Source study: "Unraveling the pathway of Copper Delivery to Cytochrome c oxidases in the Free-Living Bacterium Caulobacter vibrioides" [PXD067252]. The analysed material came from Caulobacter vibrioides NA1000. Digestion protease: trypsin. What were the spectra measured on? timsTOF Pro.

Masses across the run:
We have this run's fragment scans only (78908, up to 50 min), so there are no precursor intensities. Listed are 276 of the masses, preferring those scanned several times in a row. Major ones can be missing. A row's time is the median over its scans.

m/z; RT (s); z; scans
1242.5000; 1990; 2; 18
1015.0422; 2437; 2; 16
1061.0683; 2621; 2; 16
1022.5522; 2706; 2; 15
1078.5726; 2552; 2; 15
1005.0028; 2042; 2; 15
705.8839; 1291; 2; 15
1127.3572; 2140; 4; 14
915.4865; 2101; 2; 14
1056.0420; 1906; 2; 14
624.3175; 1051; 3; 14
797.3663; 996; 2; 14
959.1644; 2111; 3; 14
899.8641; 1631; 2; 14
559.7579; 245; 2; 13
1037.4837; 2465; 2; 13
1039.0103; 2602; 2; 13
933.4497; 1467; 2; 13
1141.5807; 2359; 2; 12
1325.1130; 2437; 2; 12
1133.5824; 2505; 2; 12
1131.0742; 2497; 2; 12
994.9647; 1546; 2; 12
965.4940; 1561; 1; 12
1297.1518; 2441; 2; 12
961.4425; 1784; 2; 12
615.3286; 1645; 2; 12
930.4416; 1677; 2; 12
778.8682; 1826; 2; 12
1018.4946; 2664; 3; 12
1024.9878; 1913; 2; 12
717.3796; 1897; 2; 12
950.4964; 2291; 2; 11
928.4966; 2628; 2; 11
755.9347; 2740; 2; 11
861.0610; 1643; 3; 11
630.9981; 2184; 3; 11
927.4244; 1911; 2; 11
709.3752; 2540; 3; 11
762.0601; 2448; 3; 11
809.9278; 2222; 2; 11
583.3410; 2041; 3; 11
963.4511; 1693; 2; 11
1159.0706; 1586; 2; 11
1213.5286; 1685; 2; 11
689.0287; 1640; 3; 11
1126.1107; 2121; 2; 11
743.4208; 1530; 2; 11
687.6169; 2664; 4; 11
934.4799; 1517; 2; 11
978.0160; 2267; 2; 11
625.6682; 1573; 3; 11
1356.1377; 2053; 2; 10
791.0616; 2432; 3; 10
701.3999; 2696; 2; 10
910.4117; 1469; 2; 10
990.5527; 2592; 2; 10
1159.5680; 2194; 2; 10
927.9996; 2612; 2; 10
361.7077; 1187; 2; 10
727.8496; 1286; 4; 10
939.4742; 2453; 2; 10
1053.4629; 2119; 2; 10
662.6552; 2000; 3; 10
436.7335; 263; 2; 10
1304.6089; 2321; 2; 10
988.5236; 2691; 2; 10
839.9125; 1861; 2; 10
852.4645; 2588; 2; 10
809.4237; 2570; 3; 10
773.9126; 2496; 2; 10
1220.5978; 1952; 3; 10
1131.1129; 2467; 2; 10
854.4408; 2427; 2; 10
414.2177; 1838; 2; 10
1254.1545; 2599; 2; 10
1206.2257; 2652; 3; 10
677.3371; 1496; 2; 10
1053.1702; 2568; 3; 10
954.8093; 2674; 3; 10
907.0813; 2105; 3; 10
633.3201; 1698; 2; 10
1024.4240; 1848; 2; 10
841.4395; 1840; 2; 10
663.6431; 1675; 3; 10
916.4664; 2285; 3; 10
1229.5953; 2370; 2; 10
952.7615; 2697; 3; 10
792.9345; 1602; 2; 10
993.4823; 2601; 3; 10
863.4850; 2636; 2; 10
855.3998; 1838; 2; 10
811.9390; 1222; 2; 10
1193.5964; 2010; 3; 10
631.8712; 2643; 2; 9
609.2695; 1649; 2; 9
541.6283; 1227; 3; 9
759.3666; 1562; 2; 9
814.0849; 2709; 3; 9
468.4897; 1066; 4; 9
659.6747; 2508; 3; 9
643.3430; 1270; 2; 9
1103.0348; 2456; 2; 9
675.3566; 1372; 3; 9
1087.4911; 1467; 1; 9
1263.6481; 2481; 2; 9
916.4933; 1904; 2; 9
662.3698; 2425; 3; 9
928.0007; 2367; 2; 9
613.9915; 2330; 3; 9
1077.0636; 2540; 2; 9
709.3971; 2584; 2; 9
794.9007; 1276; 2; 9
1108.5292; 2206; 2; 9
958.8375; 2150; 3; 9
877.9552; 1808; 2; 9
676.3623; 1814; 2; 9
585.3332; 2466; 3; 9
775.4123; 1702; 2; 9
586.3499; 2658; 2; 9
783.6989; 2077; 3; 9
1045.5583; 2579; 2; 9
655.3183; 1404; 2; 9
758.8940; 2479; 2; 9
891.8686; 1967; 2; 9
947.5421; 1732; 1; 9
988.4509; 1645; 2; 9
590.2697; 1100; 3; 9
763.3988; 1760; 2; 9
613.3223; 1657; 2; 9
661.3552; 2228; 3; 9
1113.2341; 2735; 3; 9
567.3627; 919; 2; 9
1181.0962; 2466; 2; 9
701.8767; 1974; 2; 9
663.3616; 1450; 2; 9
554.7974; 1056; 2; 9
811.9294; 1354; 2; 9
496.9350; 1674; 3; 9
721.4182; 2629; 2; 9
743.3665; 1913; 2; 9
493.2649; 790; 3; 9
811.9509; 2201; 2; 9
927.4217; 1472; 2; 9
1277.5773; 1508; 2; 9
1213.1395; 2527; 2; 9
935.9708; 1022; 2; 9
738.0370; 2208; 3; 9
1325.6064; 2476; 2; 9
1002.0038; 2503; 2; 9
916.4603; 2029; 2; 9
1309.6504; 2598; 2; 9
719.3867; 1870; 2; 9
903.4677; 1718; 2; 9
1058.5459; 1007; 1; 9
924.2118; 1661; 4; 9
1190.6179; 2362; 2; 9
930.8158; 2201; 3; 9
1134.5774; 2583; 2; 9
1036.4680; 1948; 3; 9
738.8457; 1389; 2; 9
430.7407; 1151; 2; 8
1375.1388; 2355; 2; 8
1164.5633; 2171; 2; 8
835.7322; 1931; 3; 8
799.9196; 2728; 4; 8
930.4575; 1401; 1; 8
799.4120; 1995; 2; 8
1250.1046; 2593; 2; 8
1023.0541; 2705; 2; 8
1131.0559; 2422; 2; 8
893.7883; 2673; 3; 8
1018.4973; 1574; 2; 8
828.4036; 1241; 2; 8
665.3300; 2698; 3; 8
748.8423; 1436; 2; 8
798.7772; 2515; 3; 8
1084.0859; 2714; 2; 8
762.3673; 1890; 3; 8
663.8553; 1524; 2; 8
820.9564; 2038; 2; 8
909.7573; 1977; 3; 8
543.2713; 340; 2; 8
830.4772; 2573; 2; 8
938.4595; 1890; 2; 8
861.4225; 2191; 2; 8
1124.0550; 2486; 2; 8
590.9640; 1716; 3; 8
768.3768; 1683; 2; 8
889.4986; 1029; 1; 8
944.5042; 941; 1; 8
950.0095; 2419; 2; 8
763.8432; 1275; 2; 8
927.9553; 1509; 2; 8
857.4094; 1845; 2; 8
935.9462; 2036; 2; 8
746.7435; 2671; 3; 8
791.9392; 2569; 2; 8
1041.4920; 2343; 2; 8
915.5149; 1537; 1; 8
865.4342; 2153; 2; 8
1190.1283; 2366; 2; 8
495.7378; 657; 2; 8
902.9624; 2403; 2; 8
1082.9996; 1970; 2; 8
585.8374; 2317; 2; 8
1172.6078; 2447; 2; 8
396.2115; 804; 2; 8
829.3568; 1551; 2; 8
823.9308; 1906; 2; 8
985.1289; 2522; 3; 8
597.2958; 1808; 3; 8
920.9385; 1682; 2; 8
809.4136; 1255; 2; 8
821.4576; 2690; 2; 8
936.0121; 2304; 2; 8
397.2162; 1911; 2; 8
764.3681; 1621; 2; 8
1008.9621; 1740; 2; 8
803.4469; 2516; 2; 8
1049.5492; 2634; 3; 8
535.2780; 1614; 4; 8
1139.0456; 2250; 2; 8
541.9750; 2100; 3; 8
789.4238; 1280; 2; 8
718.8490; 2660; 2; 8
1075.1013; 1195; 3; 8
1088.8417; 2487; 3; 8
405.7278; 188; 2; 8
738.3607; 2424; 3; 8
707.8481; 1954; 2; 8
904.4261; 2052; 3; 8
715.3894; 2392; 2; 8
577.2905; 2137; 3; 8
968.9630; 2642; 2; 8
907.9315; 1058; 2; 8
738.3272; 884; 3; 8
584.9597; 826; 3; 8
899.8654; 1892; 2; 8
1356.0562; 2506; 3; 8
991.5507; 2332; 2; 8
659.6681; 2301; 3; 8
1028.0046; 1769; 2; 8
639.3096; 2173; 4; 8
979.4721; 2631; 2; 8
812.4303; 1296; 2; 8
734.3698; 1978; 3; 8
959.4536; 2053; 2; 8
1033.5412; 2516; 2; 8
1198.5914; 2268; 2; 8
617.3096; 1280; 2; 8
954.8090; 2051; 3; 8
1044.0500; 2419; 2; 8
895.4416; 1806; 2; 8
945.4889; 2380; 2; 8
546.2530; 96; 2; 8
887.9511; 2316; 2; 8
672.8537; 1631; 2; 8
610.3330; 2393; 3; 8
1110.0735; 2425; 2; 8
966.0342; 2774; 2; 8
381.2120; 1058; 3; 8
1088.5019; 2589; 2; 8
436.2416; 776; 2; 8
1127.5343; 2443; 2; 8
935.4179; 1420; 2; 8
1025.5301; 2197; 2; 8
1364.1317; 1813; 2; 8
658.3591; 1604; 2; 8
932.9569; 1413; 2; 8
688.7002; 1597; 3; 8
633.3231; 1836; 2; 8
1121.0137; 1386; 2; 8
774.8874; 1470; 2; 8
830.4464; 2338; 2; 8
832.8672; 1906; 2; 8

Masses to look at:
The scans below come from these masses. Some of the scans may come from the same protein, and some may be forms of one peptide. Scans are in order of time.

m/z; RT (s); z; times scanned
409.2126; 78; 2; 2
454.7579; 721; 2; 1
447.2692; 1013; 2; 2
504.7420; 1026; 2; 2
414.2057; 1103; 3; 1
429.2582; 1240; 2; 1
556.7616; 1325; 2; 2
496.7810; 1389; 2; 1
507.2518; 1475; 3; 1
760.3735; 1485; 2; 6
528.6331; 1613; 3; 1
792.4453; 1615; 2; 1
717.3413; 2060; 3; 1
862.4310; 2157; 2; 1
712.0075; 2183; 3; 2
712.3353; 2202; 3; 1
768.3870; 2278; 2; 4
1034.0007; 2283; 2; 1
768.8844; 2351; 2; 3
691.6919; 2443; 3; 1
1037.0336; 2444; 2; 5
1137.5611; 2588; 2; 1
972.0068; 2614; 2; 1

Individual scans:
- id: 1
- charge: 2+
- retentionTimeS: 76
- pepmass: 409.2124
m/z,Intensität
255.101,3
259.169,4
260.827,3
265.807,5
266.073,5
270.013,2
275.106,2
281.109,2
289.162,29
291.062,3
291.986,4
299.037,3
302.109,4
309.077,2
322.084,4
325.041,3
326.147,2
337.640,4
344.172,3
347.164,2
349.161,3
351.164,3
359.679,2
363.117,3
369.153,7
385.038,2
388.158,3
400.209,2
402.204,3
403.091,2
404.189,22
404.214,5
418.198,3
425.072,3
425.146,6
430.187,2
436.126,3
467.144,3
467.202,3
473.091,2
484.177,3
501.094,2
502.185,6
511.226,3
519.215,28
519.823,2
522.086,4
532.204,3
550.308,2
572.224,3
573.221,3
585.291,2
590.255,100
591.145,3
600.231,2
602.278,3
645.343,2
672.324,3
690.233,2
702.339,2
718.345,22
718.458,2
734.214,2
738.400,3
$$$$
Best candidate: VKADDNR
Estimated probability: 0.99
Other contenders: -
Protein: Membrane lipoprotein (CCNA_02406, A0A0H3CAD4)
Peak annotations:
- 289.162: y2
- 404.189: y3
- 519.215: y4
- 590.255: y5
- 718.345: y6
- 359.679: y6(2+)
- 502.185: y4-NH3
- 573.221: y5-NH3
- 351.164: y6-NH3(2+)
- 400.209: p-H2O(2+)

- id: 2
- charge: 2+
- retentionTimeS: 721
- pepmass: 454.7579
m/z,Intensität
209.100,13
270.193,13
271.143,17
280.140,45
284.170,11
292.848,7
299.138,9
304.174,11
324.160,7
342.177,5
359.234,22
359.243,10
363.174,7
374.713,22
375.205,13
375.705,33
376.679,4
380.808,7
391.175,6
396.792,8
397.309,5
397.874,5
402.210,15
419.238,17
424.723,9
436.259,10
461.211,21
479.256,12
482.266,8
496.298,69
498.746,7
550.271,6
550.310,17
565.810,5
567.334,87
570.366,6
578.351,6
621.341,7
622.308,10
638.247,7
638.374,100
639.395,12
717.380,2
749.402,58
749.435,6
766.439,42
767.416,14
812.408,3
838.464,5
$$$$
Best candidate: AAQAAHALR
Estimated probability: 0.99
Other contenders: -
Protein: Long-chain-fatty-acid--CoA ligase (CCNA_00192, A0A0H3C3Z8)
Peak annotations:
- 359.243: y3
- 496.298: y4
- 567.334: y5
- 284.170: y5(2+)
- 638.374: y6
- 766.439: y7
- 419.238: y8(2+)
- 271.143: b3
- 342.177: b4
- 550.271: b6
- 270.193: y2-H2O
- 550.310: y5-NH3
- 621.341: y6-NH3
- 749.402: y7-NH3
- 375.205: y7-NH3(2+)
- 717.380: b8-NH3
- 280.140: int. AAH

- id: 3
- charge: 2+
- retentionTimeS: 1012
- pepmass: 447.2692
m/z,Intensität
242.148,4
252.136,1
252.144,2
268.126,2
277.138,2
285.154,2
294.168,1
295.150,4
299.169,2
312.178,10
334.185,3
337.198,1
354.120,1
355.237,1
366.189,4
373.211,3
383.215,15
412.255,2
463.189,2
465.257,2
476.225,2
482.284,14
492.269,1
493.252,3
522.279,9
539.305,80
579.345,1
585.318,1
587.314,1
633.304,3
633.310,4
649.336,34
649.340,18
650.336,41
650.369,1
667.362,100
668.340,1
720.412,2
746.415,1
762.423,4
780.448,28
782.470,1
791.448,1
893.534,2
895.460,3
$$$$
Best candidate: ILQGVAHR
Estimated probability: 0.99
Other contenders: -
Protein: Beta-ketoacyl-[acyl-carrier-protein] synthase III (fabH, Q9A8I4)
Peak annotations:
- 312.178: y2
- 383.215: y3
- 482.284: y4
- 539.305: y5
- 667.362: y6
- 334.185: y6(2+)
- 780.448: y7
- 355.237: b3
- 412.255: b4
- 294.168: y2-H2O
- 295.150: y2-NH3
- 366.189: y3-NH3
- 465.257: y4-NH3
- 522.279: y5-NH3
- 650.336: y6-NH3
- 893.534: p
- 242.148: int. LQ
- 285.154: int. QGV
- 299.169: int. LQG

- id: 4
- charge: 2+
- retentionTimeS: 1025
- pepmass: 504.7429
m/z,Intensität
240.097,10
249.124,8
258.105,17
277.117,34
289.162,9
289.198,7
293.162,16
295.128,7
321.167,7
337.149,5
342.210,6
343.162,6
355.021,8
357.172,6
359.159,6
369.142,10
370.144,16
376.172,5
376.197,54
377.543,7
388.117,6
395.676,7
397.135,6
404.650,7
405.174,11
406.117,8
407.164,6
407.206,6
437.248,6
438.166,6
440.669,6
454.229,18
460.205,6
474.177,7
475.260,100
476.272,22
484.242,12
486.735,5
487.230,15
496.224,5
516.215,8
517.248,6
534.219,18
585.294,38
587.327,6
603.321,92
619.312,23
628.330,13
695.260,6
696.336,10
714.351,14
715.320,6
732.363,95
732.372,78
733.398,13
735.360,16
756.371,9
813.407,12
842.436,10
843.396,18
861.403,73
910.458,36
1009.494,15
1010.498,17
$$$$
Best candidate: FEEQVSGGR
Estimated probability: 0.99
Other contenders: -
Protein: TolQ protein (tolQ, A0A0H3CBC4)
Peak annotations:
- 289.162: y3
- 376.197: y4
- 475.260: y5
- 603.321: y6
- 732.363: y7
- 861.403: y8
- 277.117: b2
- 534.219: b4
- 293.162: y6-H2O(2+)
- 714.351: y7-H2O
- 843.396: y8-H2O
- 516.215: b4-H2O
- 249.124: a2
- 496.224: p-NH3(2+)

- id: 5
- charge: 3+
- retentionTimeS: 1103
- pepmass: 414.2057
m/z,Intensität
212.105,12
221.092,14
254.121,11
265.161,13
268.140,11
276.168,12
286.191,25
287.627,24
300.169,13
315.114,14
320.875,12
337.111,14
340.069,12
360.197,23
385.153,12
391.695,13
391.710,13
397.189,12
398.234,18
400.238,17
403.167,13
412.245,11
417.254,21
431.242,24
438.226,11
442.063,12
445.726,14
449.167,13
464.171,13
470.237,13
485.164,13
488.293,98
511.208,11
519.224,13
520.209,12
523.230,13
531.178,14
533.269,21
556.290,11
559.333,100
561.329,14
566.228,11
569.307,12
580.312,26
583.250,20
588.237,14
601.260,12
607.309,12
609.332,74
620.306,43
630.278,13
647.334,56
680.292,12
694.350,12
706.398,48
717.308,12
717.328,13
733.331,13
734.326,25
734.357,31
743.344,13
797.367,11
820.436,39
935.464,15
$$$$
Best candidate: AYADNFAANRK
Estimated probability: 0.99
Other contenders: -
Protein: Electron transport complex I subunit, NADH-ubiquinone oxidoreductase (CCNA_01453, A0A0H3C847)
Peak annotations:
- 417.254: y3
- 488.293: y4
- 559.333: y5
- 706.398: y6
- 820.436: y7
- 935.464: y8
- 286.191: y2-NH3
- 403.167: b4-H2O

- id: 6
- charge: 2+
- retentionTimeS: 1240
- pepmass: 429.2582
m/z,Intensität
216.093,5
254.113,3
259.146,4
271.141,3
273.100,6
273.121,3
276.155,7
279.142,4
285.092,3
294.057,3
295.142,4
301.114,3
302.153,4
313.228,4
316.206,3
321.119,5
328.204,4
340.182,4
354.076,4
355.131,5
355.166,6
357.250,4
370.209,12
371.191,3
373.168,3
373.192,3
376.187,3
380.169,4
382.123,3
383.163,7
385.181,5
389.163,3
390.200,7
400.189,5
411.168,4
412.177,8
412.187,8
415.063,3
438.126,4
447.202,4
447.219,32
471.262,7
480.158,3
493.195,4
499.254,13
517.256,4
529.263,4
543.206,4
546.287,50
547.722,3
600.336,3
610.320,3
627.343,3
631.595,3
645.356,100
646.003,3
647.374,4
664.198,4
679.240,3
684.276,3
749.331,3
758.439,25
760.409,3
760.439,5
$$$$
Best candidate: VIVVGNEK
Estimated probability: 0.99
Other contenders: -
Protein: Division plane positioning ATPase MipZ (mipZ, A0A0H3CA70)
Peak annotations:
- 276.155: y2
- 390.200: y3
- 447.219: y4
- 546.287: y5
- 645.356: y6
- 758.439: y7
- 373.168: y3-NH3
- 529.263: y5-NH3
- 627.343: y6-H2O
- 271.141: int. VGN
- 301.114: int. GNE
- 370.209: int. VVGN

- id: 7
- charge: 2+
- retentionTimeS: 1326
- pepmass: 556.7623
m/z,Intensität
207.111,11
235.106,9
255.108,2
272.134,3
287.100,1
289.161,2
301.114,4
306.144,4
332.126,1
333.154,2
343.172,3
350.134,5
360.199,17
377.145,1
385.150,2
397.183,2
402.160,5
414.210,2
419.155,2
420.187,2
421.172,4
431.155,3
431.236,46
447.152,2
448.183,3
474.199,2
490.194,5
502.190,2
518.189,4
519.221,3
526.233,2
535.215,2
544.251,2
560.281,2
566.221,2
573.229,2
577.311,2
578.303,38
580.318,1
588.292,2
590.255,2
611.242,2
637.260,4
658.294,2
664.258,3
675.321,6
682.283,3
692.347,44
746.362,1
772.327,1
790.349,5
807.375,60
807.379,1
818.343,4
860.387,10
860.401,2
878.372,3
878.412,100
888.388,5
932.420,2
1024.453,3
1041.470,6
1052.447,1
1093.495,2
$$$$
Relative to scan 5, the neutral mass is about 128.09 Da lighter. Moved by the same mass: that scan's y3 to 289.161 (y2 here), y4 to 360.199 (y3 here), y6 to 578.303 (y5 here), y7 to 692.347 (y6 here), y8 to 807.375 (y7 here).
Best candidate: AYADNFAANR
Estimated probability: 0.99
Other contenders: -
Protein: Electron transport complex I subunit, NADH-ubiquinone oxidoreductase (CCNA_01453, A0A0H3C847)
Peak annotations:
- 289.161: y2
- 360.199: y3
- 431.236: y4
- 578.303: y5
- 692.347: y6
- 807.375: y7
- 878.412: y8
- 1041.470: y9
- 235.106: b2
- 306.144: b3
- 421.172: b4
- 535.215: b5
- 682.283: b6
- 272.134: y2-NH3
- 343.172: y3-NH3
- 414.210: y4-NH3
- 675.321: y6-NH3
- 790.349: y7-NH3
- 860.401: y8-H2O
- 1024.453: y9-NH3
- 518.189: b5-NH3
- 207.111: a2
- 301.114: int. ADN
- 333.154: int. NFA
- 350.134: int. YAD
- 377.145: int. DNF
- 448.183: int. ADNF

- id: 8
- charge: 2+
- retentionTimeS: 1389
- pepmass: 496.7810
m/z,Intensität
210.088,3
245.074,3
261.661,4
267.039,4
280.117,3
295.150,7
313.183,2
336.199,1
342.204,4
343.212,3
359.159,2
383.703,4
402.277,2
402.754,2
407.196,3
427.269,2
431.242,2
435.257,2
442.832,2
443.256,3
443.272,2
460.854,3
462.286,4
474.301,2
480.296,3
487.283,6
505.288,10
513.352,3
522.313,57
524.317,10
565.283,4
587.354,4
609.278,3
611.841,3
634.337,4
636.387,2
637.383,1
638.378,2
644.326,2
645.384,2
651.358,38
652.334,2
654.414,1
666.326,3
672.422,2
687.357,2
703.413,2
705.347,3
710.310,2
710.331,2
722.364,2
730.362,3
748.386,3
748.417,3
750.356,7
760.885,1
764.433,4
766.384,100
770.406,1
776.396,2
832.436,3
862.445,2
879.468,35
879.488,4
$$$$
Best candidate: LIDEPLHR
Estimated probability: 0.99
Other contenders: -
Protein: Long-chain-fatty-acid--CoA ligase (CCNA_00192, A0A0H3C3Z8)
Peak annotations:
- 522.313: y4
- 261.661: y4(2+)
- 651.358: y5
- 766.384: y6
- 879.468: y7
- 342.204: b3
- 295.150: y2-NH3
- 505.288: y4-NH3
- 634.337: y5-NH3
- 862.445: y7-NH3
- 245.074: int. DE

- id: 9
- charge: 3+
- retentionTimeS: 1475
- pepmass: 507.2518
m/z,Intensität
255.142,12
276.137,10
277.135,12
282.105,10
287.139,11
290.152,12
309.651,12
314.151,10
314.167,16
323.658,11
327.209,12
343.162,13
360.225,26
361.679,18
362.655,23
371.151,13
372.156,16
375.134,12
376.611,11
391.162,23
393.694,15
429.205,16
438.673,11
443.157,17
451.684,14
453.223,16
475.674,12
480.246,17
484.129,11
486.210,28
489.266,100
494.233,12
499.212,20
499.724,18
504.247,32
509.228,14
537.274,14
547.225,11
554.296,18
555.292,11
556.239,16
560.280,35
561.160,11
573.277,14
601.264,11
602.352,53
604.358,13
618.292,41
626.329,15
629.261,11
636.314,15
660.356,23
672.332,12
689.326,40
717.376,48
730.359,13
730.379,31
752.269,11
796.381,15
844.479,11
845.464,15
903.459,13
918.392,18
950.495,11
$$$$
Best candidate: M(ox)KDLNANDLEAAAK
Estimated probability: 0.50
Other contenders: M(ox)KDLNANDIEAAAK (prob. 0.50)
These differ only by I and L, which have the same mass.
Protein: Large ribosomal subunit protein uL11 (rplK, B8H0P4)
Peak annotations (first sequence):
- 360.225: y4
- 489.266: y5
- 602.352: y6
- 717.376: y7
- 276.137: b2
- 391.162: b3
- 504.247: b4
- 618.292: b5
- 309.651: b5(2+)
- 689.326: b6
- 918.392: b8
- 601.264: b5-NH3
- 314.167: int. LEA
- 343.162: int. DLN

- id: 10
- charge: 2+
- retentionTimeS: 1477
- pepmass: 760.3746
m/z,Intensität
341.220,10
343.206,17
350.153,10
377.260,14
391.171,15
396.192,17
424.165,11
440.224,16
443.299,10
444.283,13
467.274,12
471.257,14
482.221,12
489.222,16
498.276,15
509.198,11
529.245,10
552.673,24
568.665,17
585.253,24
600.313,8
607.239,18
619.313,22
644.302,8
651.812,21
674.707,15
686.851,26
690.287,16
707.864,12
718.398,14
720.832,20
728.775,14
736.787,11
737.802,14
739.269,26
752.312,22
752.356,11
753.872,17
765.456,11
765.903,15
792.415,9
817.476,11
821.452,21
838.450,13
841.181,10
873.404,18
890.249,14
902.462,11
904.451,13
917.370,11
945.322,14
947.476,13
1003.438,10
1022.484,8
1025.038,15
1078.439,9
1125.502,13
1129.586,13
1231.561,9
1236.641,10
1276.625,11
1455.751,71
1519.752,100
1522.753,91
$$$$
Best candidate: M(ox)KDLNANDLEAAAK
Estimated probability: 0.45
Other contenders: M(ox)KDLNANDIEAAAK (prob. 0.45)
These differ only by I and L, which have the same mass.
Protein: Large ribosomal subunit protein uL11 (rplK, B8H0P4)
Peak annotations (first sequence):
- 902.462: y9
- 1129.586: y11
- 686.851: y13(2+)
- 391.171: b3
- 1231.561: b11
- 651.812: b12(2+)
- 471.257: y5-H2O
- 1519.752: p

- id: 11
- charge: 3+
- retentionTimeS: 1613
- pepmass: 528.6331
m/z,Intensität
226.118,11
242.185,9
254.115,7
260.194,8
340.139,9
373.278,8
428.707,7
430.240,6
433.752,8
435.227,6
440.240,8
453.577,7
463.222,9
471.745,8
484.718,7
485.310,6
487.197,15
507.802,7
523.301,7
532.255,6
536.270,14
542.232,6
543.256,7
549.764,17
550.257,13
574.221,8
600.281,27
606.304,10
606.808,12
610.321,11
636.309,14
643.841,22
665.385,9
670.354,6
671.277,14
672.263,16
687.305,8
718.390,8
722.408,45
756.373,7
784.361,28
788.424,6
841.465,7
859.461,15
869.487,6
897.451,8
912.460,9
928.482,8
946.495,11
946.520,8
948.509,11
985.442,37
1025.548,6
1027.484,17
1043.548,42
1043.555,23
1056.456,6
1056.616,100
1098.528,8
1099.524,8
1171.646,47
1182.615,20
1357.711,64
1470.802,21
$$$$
Best candidate: LIADKPSHGYELIK
Estimated probability: 0.99
Other contenders: -
Protein: PadR-family transcriptional regulator (CCNA_03805, A0A0H3CG28)
Peak annotations:
- 260.194: y2
- 373.278: y3
- 665.385: y5
- 722.408: y6
- 859.461: y7
- 430.240: y7(2+)
- 946.495: y8
- 1043.555: y9
- 1171.646: y10
- 643.841: y11(2+)
- 1357.711: y12
- 1470.802: y13
- 606.304: b11(2+)
- 242.185: y2-H2O
- 841.465: y7-H2O
- 928.482: y8-H2O
- 1025.548: y9-H2O
- 670.354: y12-H2O(2+)
- 463.222: int. GYEL
- 487.197: int. HGYE
- 542.232: int. PSHGY
- 671.277: int. PSHGYE
- 606.808: b11(2+) isotope

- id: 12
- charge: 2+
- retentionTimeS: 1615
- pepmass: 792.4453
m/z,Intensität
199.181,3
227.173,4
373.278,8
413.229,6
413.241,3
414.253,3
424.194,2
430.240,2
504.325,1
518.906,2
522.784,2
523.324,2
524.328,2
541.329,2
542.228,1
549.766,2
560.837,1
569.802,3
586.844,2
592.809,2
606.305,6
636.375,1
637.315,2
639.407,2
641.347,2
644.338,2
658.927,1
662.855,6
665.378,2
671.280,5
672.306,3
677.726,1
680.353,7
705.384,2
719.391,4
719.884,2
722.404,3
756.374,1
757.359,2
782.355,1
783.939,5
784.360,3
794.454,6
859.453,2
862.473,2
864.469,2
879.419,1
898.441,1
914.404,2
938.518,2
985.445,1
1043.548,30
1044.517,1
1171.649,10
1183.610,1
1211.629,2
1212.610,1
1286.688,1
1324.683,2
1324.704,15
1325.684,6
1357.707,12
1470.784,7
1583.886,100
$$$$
The same neutral mass as scan 11, at another charge and at about the same time. The peaks in common include that scan's y5, y6, y7, y7(2+), y9, y10, y12 and y13.
Best candidate: LIADKPSHGYELIK
Estimated probability: 0.99
Other contenders: -
Protein: PadR-family transcriptional regulator (CCNA_03805, A0A0H3CG28)
Peak annotations:
- 373.278: y3
- 665.378: y5
- 722.404: y6
- 859.453: y7
- 430.240: y7(2+)
- 1043.548: y9
- 1171.649: y10
- 1286.688: y11
- 1357.707: y12
- 1470.784: y13
- 227.173: b2
- 413.241: b4
- 541.329: b5
- 862.473: b8
- 1211.629: b11
- 606.305: b11(2+)
- 1324.683: b12
- 662.855: b12(2+)
- 719.391: b13(2+)
- 705.384: y6-NH3
- 523.324: b5-H2O
- 199.181: a2
- 1183.610: a11
- 783.939: p-NH3(2+)
- 671.280: int. PSHGYE

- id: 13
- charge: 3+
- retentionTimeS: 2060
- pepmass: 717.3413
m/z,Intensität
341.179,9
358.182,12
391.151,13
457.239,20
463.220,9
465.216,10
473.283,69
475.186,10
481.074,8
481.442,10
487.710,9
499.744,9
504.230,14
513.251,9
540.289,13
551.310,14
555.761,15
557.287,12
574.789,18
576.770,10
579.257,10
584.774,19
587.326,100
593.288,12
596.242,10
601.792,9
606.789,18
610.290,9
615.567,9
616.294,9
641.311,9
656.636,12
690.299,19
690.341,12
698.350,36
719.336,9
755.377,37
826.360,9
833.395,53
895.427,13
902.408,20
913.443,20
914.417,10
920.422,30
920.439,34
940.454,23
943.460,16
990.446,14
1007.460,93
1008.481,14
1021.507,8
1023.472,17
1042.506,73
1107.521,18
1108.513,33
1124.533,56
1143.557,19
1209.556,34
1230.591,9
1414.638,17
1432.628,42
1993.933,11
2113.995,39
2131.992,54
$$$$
Best candidate: KPDPLM(ox)GWTTSSDMNGQIR
Estimated probability: 0.99
Other contenders: -
Protein: Electron transport complex I subunit, NADH-ubiquinone oxidoreductase (CCNA_01453, A0A0H3C847)
Peak annotations:
- 473.283: y4
- 587.326: y5
- 833.395: y7
- 920.422: y8
- 1007.460: y9
- 504.230: y9(2+)
- 1108.513: y10
- 1209.556: y11
- 341.179: b3
- 551.310: b5
- 698.350: b6
- 755.377: b7
- 1042.506: b9
- 1143.557: b10
- 1230.591: b11
- 1432.628: b13
- 902.408: y8-H2O
- 990.446: y9-NH3
- 513.251: b9-NH3(2+)
- 606.789: b11-H2O(2+)
- 1414.638: b13-H2O
- 358.182: int. PLM(ox)

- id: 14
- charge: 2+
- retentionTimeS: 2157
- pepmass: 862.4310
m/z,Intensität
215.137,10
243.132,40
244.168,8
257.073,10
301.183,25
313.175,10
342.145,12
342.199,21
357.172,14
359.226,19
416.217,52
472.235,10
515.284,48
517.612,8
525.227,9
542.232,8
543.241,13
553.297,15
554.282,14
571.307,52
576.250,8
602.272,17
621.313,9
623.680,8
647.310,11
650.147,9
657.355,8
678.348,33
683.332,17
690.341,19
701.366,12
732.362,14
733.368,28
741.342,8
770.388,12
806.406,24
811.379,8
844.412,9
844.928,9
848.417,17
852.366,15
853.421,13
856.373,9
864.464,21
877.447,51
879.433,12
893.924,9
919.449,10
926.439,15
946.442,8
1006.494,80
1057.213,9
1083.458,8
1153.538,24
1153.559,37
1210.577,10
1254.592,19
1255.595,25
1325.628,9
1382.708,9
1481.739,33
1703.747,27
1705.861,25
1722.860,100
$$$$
Best candidate: LEVQTFEAQYVN(deam)GPK
Estimated probability: 0.99
Other contenders: -
Protein: Membrane lipoprotein (CCNA_02406, A0A0H3CAD4)
Peak annotations:
- 244.168: y2
- 301.183: y3
- 416.217: y4
- 515.284: y5
- 678.348: y6
- 806.406: y7
- 877.447: y8
- 1006.494: y9
- 1153.559: y10
- 1254.592: y11
- 1481.739: y13
- 243.132: b2
- 342.199: b3
- 571.307: b5
- 683.332: y12-NH3(2+)
- 732.362: y13-H2O(2+)
- 553.297: b5-H2O
- 554.282: b5-NH3
- 215.137: a2
- 853.421: p-H2O(2+)
- 1255.595: y11 isotope

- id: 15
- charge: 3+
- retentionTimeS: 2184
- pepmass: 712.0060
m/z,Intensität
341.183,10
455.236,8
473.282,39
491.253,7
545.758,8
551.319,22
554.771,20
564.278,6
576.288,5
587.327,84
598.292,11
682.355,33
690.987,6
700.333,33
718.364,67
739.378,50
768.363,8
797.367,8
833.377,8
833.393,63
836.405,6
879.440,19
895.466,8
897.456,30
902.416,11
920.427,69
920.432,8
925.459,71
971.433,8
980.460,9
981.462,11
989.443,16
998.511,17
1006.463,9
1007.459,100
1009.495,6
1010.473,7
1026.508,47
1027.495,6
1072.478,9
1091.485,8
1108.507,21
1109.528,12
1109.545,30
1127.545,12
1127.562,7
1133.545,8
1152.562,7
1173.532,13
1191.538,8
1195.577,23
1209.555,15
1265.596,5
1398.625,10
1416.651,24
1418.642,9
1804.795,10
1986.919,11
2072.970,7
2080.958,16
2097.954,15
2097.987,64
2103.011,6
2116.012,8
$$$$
Against scan 13, this peptide measures about 16.01 Da lighter. Recurring here: scan 13's b5, y4, y5, y7, y8, y9, y10 and y11. Shifted by that mass: that scan's b6 to 682.355, b7 to 739.378, b9 to 1026.508, b10 to 1127.562, b13 to 1416.651.
Best candidate: KPDPLMGWTTSSDMNGQIR
Estimated probability: 0.99
Other contenders: -
Protein: Electron transport complex I subunit, NADH-ubiquinone oxidoreductase (CCNA_01453, A0A0H3C847)
Peak annotations:
- 473.282: y4
- 587.327: y5
- 718.364: y6
- 833.393: y7
- 920.427: y8
- 1007.459: y9
- 1108.507: y10
- 1209.555: y11
- 341.183: b3
- 551.319: b5
- 682.355: b6
- 739.378: b7
- 925.459: b8
- 1026.508: b9
- 1127.562: b10
- 564.278: b10(2+)
- 1416.651: b13
- 980.460: b18(2+)
- 902.416: y8-H2O
- 989.443: y9-H2O
- 1091.485: y10-NH3
- 545.758: y10-H2O(2+)
- 1191.538: y11-H2O
- 1109.545: b10-H2O
- 1398.625: b13-H2O
- 998.511: a9

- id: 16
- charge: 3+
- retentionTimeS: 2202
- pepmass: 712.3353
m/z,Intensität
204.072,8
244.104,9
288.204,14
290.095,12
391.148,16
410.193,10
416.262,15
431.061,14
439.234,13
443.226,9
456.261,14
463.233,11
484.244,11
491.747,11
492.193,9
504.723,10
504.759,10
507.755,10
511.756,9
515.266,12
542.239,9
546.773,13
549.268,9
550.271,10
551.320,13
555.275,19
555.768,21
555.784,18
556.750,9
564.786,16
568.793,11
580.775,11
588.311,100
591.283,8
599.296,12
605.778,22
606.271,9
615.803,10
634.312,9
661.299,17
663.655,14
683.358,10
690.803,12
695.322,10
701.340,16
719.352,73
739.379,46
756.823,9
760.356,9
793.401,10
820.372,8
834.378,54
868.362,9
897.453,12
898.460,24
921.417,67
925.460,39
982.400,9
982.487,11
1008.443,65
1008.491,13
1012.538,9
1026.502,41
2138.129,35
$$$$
Relative to scan 15, this peptide measures about 0.99 Da heavier. The peaks in common include scan 15's b5, b7, b8 and b9. Shifted by that mass: that scan's y5 to 588.311, y6 to 719.352, y7 to 834.378, y8 to 921.417, y9 to 1008.443.
Best candidate: KPDPLMGWTTSSDMN(deam)GQIR
Estimated probability: 0.98
Other contenders: -
Protein: Electron transport complex I subunit, NADH-ubiquinone oxidoreductase (CCNA_01453, A0A0H3C847)
Peak annotations:
- 288.204: y2
- 416.262: y3
- 588.311: y5
- 719.352: y6
- 834.378: y7
- 921.417: y8
- 1008.443: y9
- 504.723: y9(2+)
- 605.778: y11(2+)
- 551.320: b5
- 739.379: b7
- 925.460: b8
- 463.233: b8(2+)
- 1026.502: b9
- 456.261: y4-NH3
- 1008.491: b9-H2O
- 504.759: b9-H2O(2+)
- 555.275: b10-H2O(2+)
- 555.768: b10-NH3(2+)
- 391.148: int. TSSD

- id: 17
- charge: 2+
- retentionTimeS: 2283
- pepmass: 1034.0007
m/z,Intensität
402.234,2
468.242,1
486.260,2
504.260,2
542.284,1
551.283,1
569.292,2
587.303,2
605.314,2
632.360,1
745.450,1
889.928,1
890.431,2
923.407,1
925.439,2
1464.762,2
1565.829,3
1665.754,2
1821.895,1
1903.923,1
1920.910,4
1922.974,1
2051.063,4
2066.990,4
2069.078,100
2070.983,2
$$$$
Best candidate: ALMHSLGLSAYSGETM(ox)LAAQ
Estimated probability: 0.85
Other contenders: ALM(ox)HSLGLSAYSGETMLAAQ (prob. 0.05)
The peaks do not settle the modification site.
Protein: Division plane positioning ATPase MipZ (mipZ, A0A0H3CA70)
Peak annotations (first sequence):
- 402.234: y4
- 923.407: y9
- 1665.754: b16
- 889.928: b17(2+)
- 925.439: b18(2+)
- 1920.910: b19
- 2066.990: p
- 890.431: b17(2+) isotope

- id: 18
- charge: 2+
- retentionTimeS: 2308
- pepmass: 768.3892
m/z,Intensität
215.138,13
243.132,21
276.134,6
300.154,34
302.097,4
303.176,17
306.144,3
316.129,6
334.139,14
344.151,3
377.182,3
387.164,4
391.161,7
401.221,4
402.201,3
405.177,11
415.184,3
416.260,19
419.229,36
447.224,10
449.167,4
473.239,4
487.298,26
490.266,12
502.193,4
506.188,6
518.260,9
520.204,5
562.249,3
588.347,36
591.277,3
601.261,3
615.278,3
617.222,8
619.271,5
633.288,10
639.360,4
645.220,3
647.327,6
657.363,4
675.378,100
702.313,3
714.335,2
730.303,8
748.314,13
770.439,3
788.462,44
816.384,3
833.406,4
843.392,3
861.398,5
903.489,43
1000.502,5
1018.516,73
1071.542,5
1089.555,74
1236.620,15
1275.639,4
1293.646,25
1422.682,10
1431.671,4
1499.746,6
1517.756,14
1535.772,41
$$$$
Best candidate: LEGFADDLSTAIQR
Estimated probability: 0.99
Other contenders: -
Protein: TolQ protein (tolQ, A0A0H3CBC4)
Peak annotations:
- 303.176: y2
- 416.260: y3
- 487.298: y4
- 588.347: y5
- 675.378: y6
- 788.462: y7
- 903.489: y8
- 1018.516: y9
- 1089.555: y10
- 1236.620: y11
- 1293.646: y12
- 647.327: y12(2+)
- 1422.682: y13
- 243.132: b2
- 300.154: b3
- 447.224: b4
- 518.260: b5
- 633.288: b6
- 748.314: b7
- 861.398: b8
- 657.363: y6-H2O
- 1000.502: y9-H2O
- 1071.542: y10-H2O
- 1275.639: y12-H2O
- 615.278: b6-H2O
- 730.303: b7-H2O
- 843.392: b8-H2O
- 215.138: a2
- 419.229: a4
- 490.266: a5
- 833.406: a8
- 1535.772: p
- 276.134: int. GFA
- 302.097: int. ADD
- 316.129: int. EGF-H2O
- 334.139: int. EGF
- 391.161: int. GFAD
- 405.177: int. EGFA
- 415.184: int. ADDL
- 449.167: int. FADD

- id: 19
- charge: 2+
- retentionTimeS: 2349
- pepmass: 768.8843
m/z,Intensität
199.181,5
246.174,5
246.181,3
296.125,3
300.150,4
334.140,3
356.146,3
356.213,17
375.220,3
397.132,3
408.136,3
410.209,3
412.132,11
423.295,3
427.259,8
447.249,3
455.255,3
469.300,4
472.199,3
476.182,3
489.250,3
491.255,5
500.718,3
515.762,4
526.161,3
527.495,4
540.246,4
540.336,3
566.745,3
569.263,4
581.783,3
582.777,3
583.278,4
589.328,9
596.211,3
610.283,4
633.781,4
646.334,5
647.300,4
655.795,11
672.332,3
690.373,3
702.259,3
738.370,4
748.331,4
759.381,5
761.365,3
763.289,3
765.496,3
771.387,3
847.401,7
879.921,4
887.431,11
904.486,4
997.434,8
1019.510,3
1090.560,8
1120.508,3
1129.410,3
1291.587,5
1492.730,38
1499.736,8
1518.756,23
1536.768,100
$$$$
Best candidate: LEGFADDLSTAIQ(deam)R
Estimated probability: 0.30
Other contenders: -
Protein: TolQ protein (tolQ, A0A0H3CBC4), if the peptide is right
Peak annotations:
- 589.328: y5
- 904.486: y8
- 1019.510: y9
- 300.150: b3
- 1120.508: b11
- 887.431: y8-NH3

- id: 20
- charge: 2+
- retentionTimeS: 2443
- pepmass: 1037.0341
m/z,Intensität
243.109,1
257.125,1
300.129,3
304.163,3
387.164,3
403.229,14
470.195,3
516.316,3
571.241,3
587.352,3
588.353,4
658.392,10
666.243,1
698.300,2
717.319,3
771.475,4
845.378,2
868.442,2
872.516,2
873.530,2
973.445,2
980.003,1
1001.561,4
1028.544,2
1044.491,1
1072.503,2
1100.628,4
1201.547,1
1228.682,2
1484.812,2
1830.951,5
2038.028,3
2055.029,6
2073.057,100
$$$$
Best candidate: NQGSTTQQQVETLAAIVER
Estimated probability: 0.99
Other contenders: -
Protein: Hydroxymethylglutaryl-CoA lyase (CCNA_00500, A0A0H3C5J6)
Peak annotations:
- 304.163: y2
- 403.229: y3
- 516.316: y4
- 587.352: y5
- 658.392: y6
- 771.475: y7
- 872.516: y8
- 1001.561: y9
- 1100.628: y10
- 1228.682: y11
- 1484.812: y13
- 1830.951: y17
- 980.003: y18(2+)
- 243.109: b2
- 300.129: b3
- 387.164: b4
- 717.319: b7
- 845.378: b8
- 973.445: b9
- 1072.503: b10
- 1201.547: b11
- 470.195: b5-H2O
- 571.241: b6-H2O
- 2073.057: p

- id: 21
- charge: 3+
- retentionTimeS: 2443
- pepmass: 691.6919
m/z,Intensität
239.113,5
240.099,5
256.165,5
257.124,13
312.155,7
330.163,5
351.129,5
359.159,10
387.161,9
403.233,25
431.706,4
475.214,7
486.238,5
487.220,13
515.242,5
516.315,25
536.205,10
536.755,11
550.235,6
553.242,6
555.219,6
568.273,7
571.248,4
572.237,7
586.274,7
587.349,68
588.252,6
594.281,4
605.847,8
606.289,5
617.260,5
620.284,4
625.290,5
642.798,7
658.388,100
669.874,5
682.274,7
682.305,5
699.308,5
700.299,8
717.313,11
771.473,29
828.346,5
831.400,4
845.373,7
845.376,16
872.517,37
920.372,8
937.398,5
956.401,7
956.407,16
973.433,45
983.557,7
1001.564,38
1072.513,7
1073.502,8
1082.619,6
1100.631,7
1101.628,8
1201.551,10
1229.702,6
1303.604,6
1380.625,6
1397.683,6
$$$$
Same neutral mass as scan 20, in a different charge state and at about the same time. Recurring here: scan 20's y3, y4, y5, y6, y7, y8, y9 and y10.
Best candidate: NQGSTTQQQVETLAAIVER
Estimated probability: 0.99
Other contenders: -
Protein: Hydroxymethylglutaryl-CoA lyase (CCNA_00500, A0A0H3C5J6)
Peak annotations:
- 403.233: y3
- 516.315: y4
- 587.349: y5
- 658.388: y6
- 771.473: y7
- 872.517: y8
- 1001.564: y9
- 1100.631: y10
- 387.161: b4
- 717.313: b7
- 845.376: b8
- 973.433: b9
- 1072.513: b10
- 1201.551: b11
- 983.557: y9-H2O
- 1082.619: y10-H2O
- 605.847: y11-H2O(2+)
- 669.874: y12-H2O(2+)
- 571.248: b6-H2O
- 572.237: b6-NH3
- 699.308: b7-H2O
- 700.299: b7-NH3
- 828.346: b8-NH3
- 956.407: b9-NH3
- 1397.683: b13-H2O
- 256.165: int. LAA
- 257.124: int. QQ
- 1101.628: y10 isotope

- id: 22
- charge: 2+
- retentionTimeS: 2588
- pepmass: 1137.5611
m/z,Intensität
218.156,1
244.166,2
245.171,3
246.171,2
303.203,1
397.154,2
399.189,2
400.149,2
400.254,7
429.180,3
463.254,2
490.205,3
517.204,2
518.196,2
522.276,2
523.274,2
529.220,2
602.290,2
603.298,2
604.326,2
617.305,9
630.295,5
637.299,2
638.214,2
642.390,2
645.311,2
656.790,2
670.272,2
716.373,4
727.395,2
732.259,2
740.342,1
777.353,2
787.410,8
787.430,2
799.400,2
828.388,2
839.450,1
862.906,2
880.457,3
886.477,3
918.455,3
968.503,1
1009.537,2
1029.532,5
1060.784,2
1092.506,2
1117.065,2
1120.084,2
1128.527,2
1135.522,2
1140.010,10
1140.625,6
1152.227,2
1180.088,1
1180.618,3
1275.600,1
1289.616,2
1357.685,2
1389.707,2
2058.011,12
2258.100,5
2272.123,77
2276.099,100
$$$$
Best candidate: SGGEWISSIDLENVAVGC(cam)PGVK
Estimated probability: 0.90
Other contenders: -
Protein: Long-chain-fatty-acid--CoA ligase (CCNA_00192, A0A0H3C3Z8)
Peak annotations:
- 303.203: y3
- 400.254: y4
- 617.305: y6
- 716.373: y7
- 787.410: y8
- 886.477: y9
- 1357.685: y13
- 517.204: b5

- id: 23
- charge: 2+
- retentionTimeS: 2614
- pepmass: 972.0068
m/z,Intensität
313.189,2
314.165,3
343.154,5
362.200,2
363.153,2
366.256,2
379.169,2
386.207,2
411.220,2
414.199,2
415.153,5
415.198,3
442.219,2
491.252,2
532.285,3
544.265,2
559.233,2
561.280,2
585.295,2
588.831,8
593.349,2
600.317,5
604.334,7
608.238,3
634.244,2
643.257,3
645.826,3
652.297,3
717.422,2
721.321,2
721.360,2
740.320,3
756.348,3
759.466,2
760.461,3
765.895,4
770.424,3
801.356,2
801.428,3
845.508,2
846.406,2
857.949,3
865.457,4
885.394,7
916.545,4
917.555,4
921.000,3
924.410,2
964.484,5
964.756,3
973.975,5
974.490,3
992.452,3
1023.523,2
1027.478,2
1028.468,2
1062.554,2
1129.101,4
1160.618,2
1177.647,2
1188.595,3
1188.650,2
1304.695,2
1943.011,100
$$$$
Best candidate: DLNANDLEAAAKIIEGSAK
Estimated probability: 0.45
Other contenders: DLNANDIEAAAKIIEGSAK (prob. 0.45)
These differ only by I and L, which have the same mass.
Protein: Large ribosomal subunit protein uL11 (rplK, B8H0P4)
Peak annotations (first sequence):
- 362.200: y4
- 491.252: y5
- 604.334: y6
- 717.422: y7
- 845.508: y8
- 916.545: y9
- 857.949: y17(2+)
- 343.154: b3
- 414.199: b4
- 643.257: b6
- 756.348: b7
- 885.394: b8
- 1027.478: b10
- 1943.011: p
- 917.555: y9 isotope

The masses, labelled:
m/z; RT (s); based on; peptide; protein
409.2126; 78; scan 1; VKADDNR; Membrane lipoprotein (A0A0H3CAD4)
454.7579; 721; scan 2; AAQAAHALR; Long-chain-fatty-acid--CoA ligase (A0A0H3C3Z8)
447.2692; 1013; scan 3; ILQGVAHR; fabH
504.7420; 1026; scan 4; FEEQVSGGR; tolQ
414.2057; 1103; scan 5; AYADNFAANRK; Electron transport complex I subunit, NADH-ubiquinone oxidoreductase (A0A0H3C847)
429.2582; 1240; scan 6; VIVVGNEK; mipZ
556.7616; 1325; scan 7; AYADNFAANR; Electron transport complex I subunit, NADH-ubiquinone oxidoreductase (A0A0H3C847)
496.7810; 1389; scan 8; LIDEPLHR; Long-chain-fatty-acid--CoA ligase (A0A0H3C3Z8)
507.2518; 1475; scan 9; M(ox)KDLNANDLEAAAK (I or L uncertain); rplK
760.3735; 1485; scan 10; M(ox)KDLNANDLEAAAK (I or L uncertain); rplK
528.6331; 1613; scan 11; LIADKPSHGYELIK; PadR-family transcriptional regulator (A0A0H3CG28)
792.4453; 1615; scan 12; LIADKPSHGYELIK; PadR-family transcriptional regulator (A0A0H3CG28)
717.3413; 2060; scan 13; KPDPLM(ox)GWTTSSDMNGQIR; Electron transport complex I subunit, NADH-ubiquinone oxidoreductase (A0A0H3C847)
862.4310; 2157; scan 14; LEVQTFEAQYVN(deam)GPK; Membrane lipoprotein (A0A0H3CAD4)
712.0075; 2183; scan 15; KPDPLMGWTTSSDMNGQIR; Electron transport complex I subunit, NADH-ubiquinone oxidoreductase (A0A0H3C847)
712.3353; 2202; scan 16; KPDPLMGWTTSSDMN(deam)GQIR; Electron transport complex I subunit, NADH-ubiquinone oxidoreductase (A0A0H3C847)
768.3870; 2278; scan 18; LEGFADDLSTAIQR; tolQ
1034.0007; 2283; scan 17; ALMHSLGLSAYSGETM(ox)LAAQ (site uncertain); mipZ
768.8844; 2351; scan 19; LEGFADDLSTAIQ(deam)R (only a guess); tolQ, if the peptide is right
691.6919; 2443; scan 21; NQGSTTQQQVETLAAIVER; Hydroxymethylglutaryl-CoA lyase (A0A0H3C5J6)
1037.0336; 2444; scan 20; NQGSTTQQQVETLAAIVER; Hydroxymethylglutaryl-CoA lyase (A0A0H3C5J6)
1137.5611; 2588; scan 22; SGGEWISSIDLENVAVGC(cam)PGVK; Long-chain-fatty-acid--CoA ligase (A0A0H3C3Z8)
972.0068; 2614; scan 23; DLNANDLEAAAKIIEGSAK (I or L uncertain); rplK

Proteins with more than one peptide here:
- Scans 1 and 14: 2 peptides of Membrane lipoprotein (CCNA_02406, A0A0H3CAD4). These scans cover residues 133-147 and 178-184 of its 216 residues.
- Scans 2, 8 and 22: 3 peptides of Long-chain-fatty-acid--CoA ligase (CCNA_00192, A0A0H3C3Z8). These scans cover residues 33-40, 50-58 and 440-461 of its 539 residues.
- Scans 4 and 18: 2 peptides of TolQ protein (tolQ, A0A0H3CBC4). These scans cover residues 58-66 and 213-226 of its 232 residues. Scan 19 may belong here too.
- Scans 5, 7, 13, 15 and 16: 3 peptides of Electron transport complex I subunit, NADH-ubiquinone oxidoreductase (CCNA_01453, A0A0H3C847). These scans cover residues 34-52 and 86-96 of its 101 residues.
- Scans 6 and 17: 2 peptides of Division plane positioning ATPase MipZ (mipZ, A0A0H3CA70). These scans cover residues 6-13 and 259-278 of its 278 residues.
- Scans 9, 10 and 23: 2 peptides of Large ribosomal subunit protein uL11 (rplK, B8H0P4). These scans cover residues 114-134 of its 143 residues.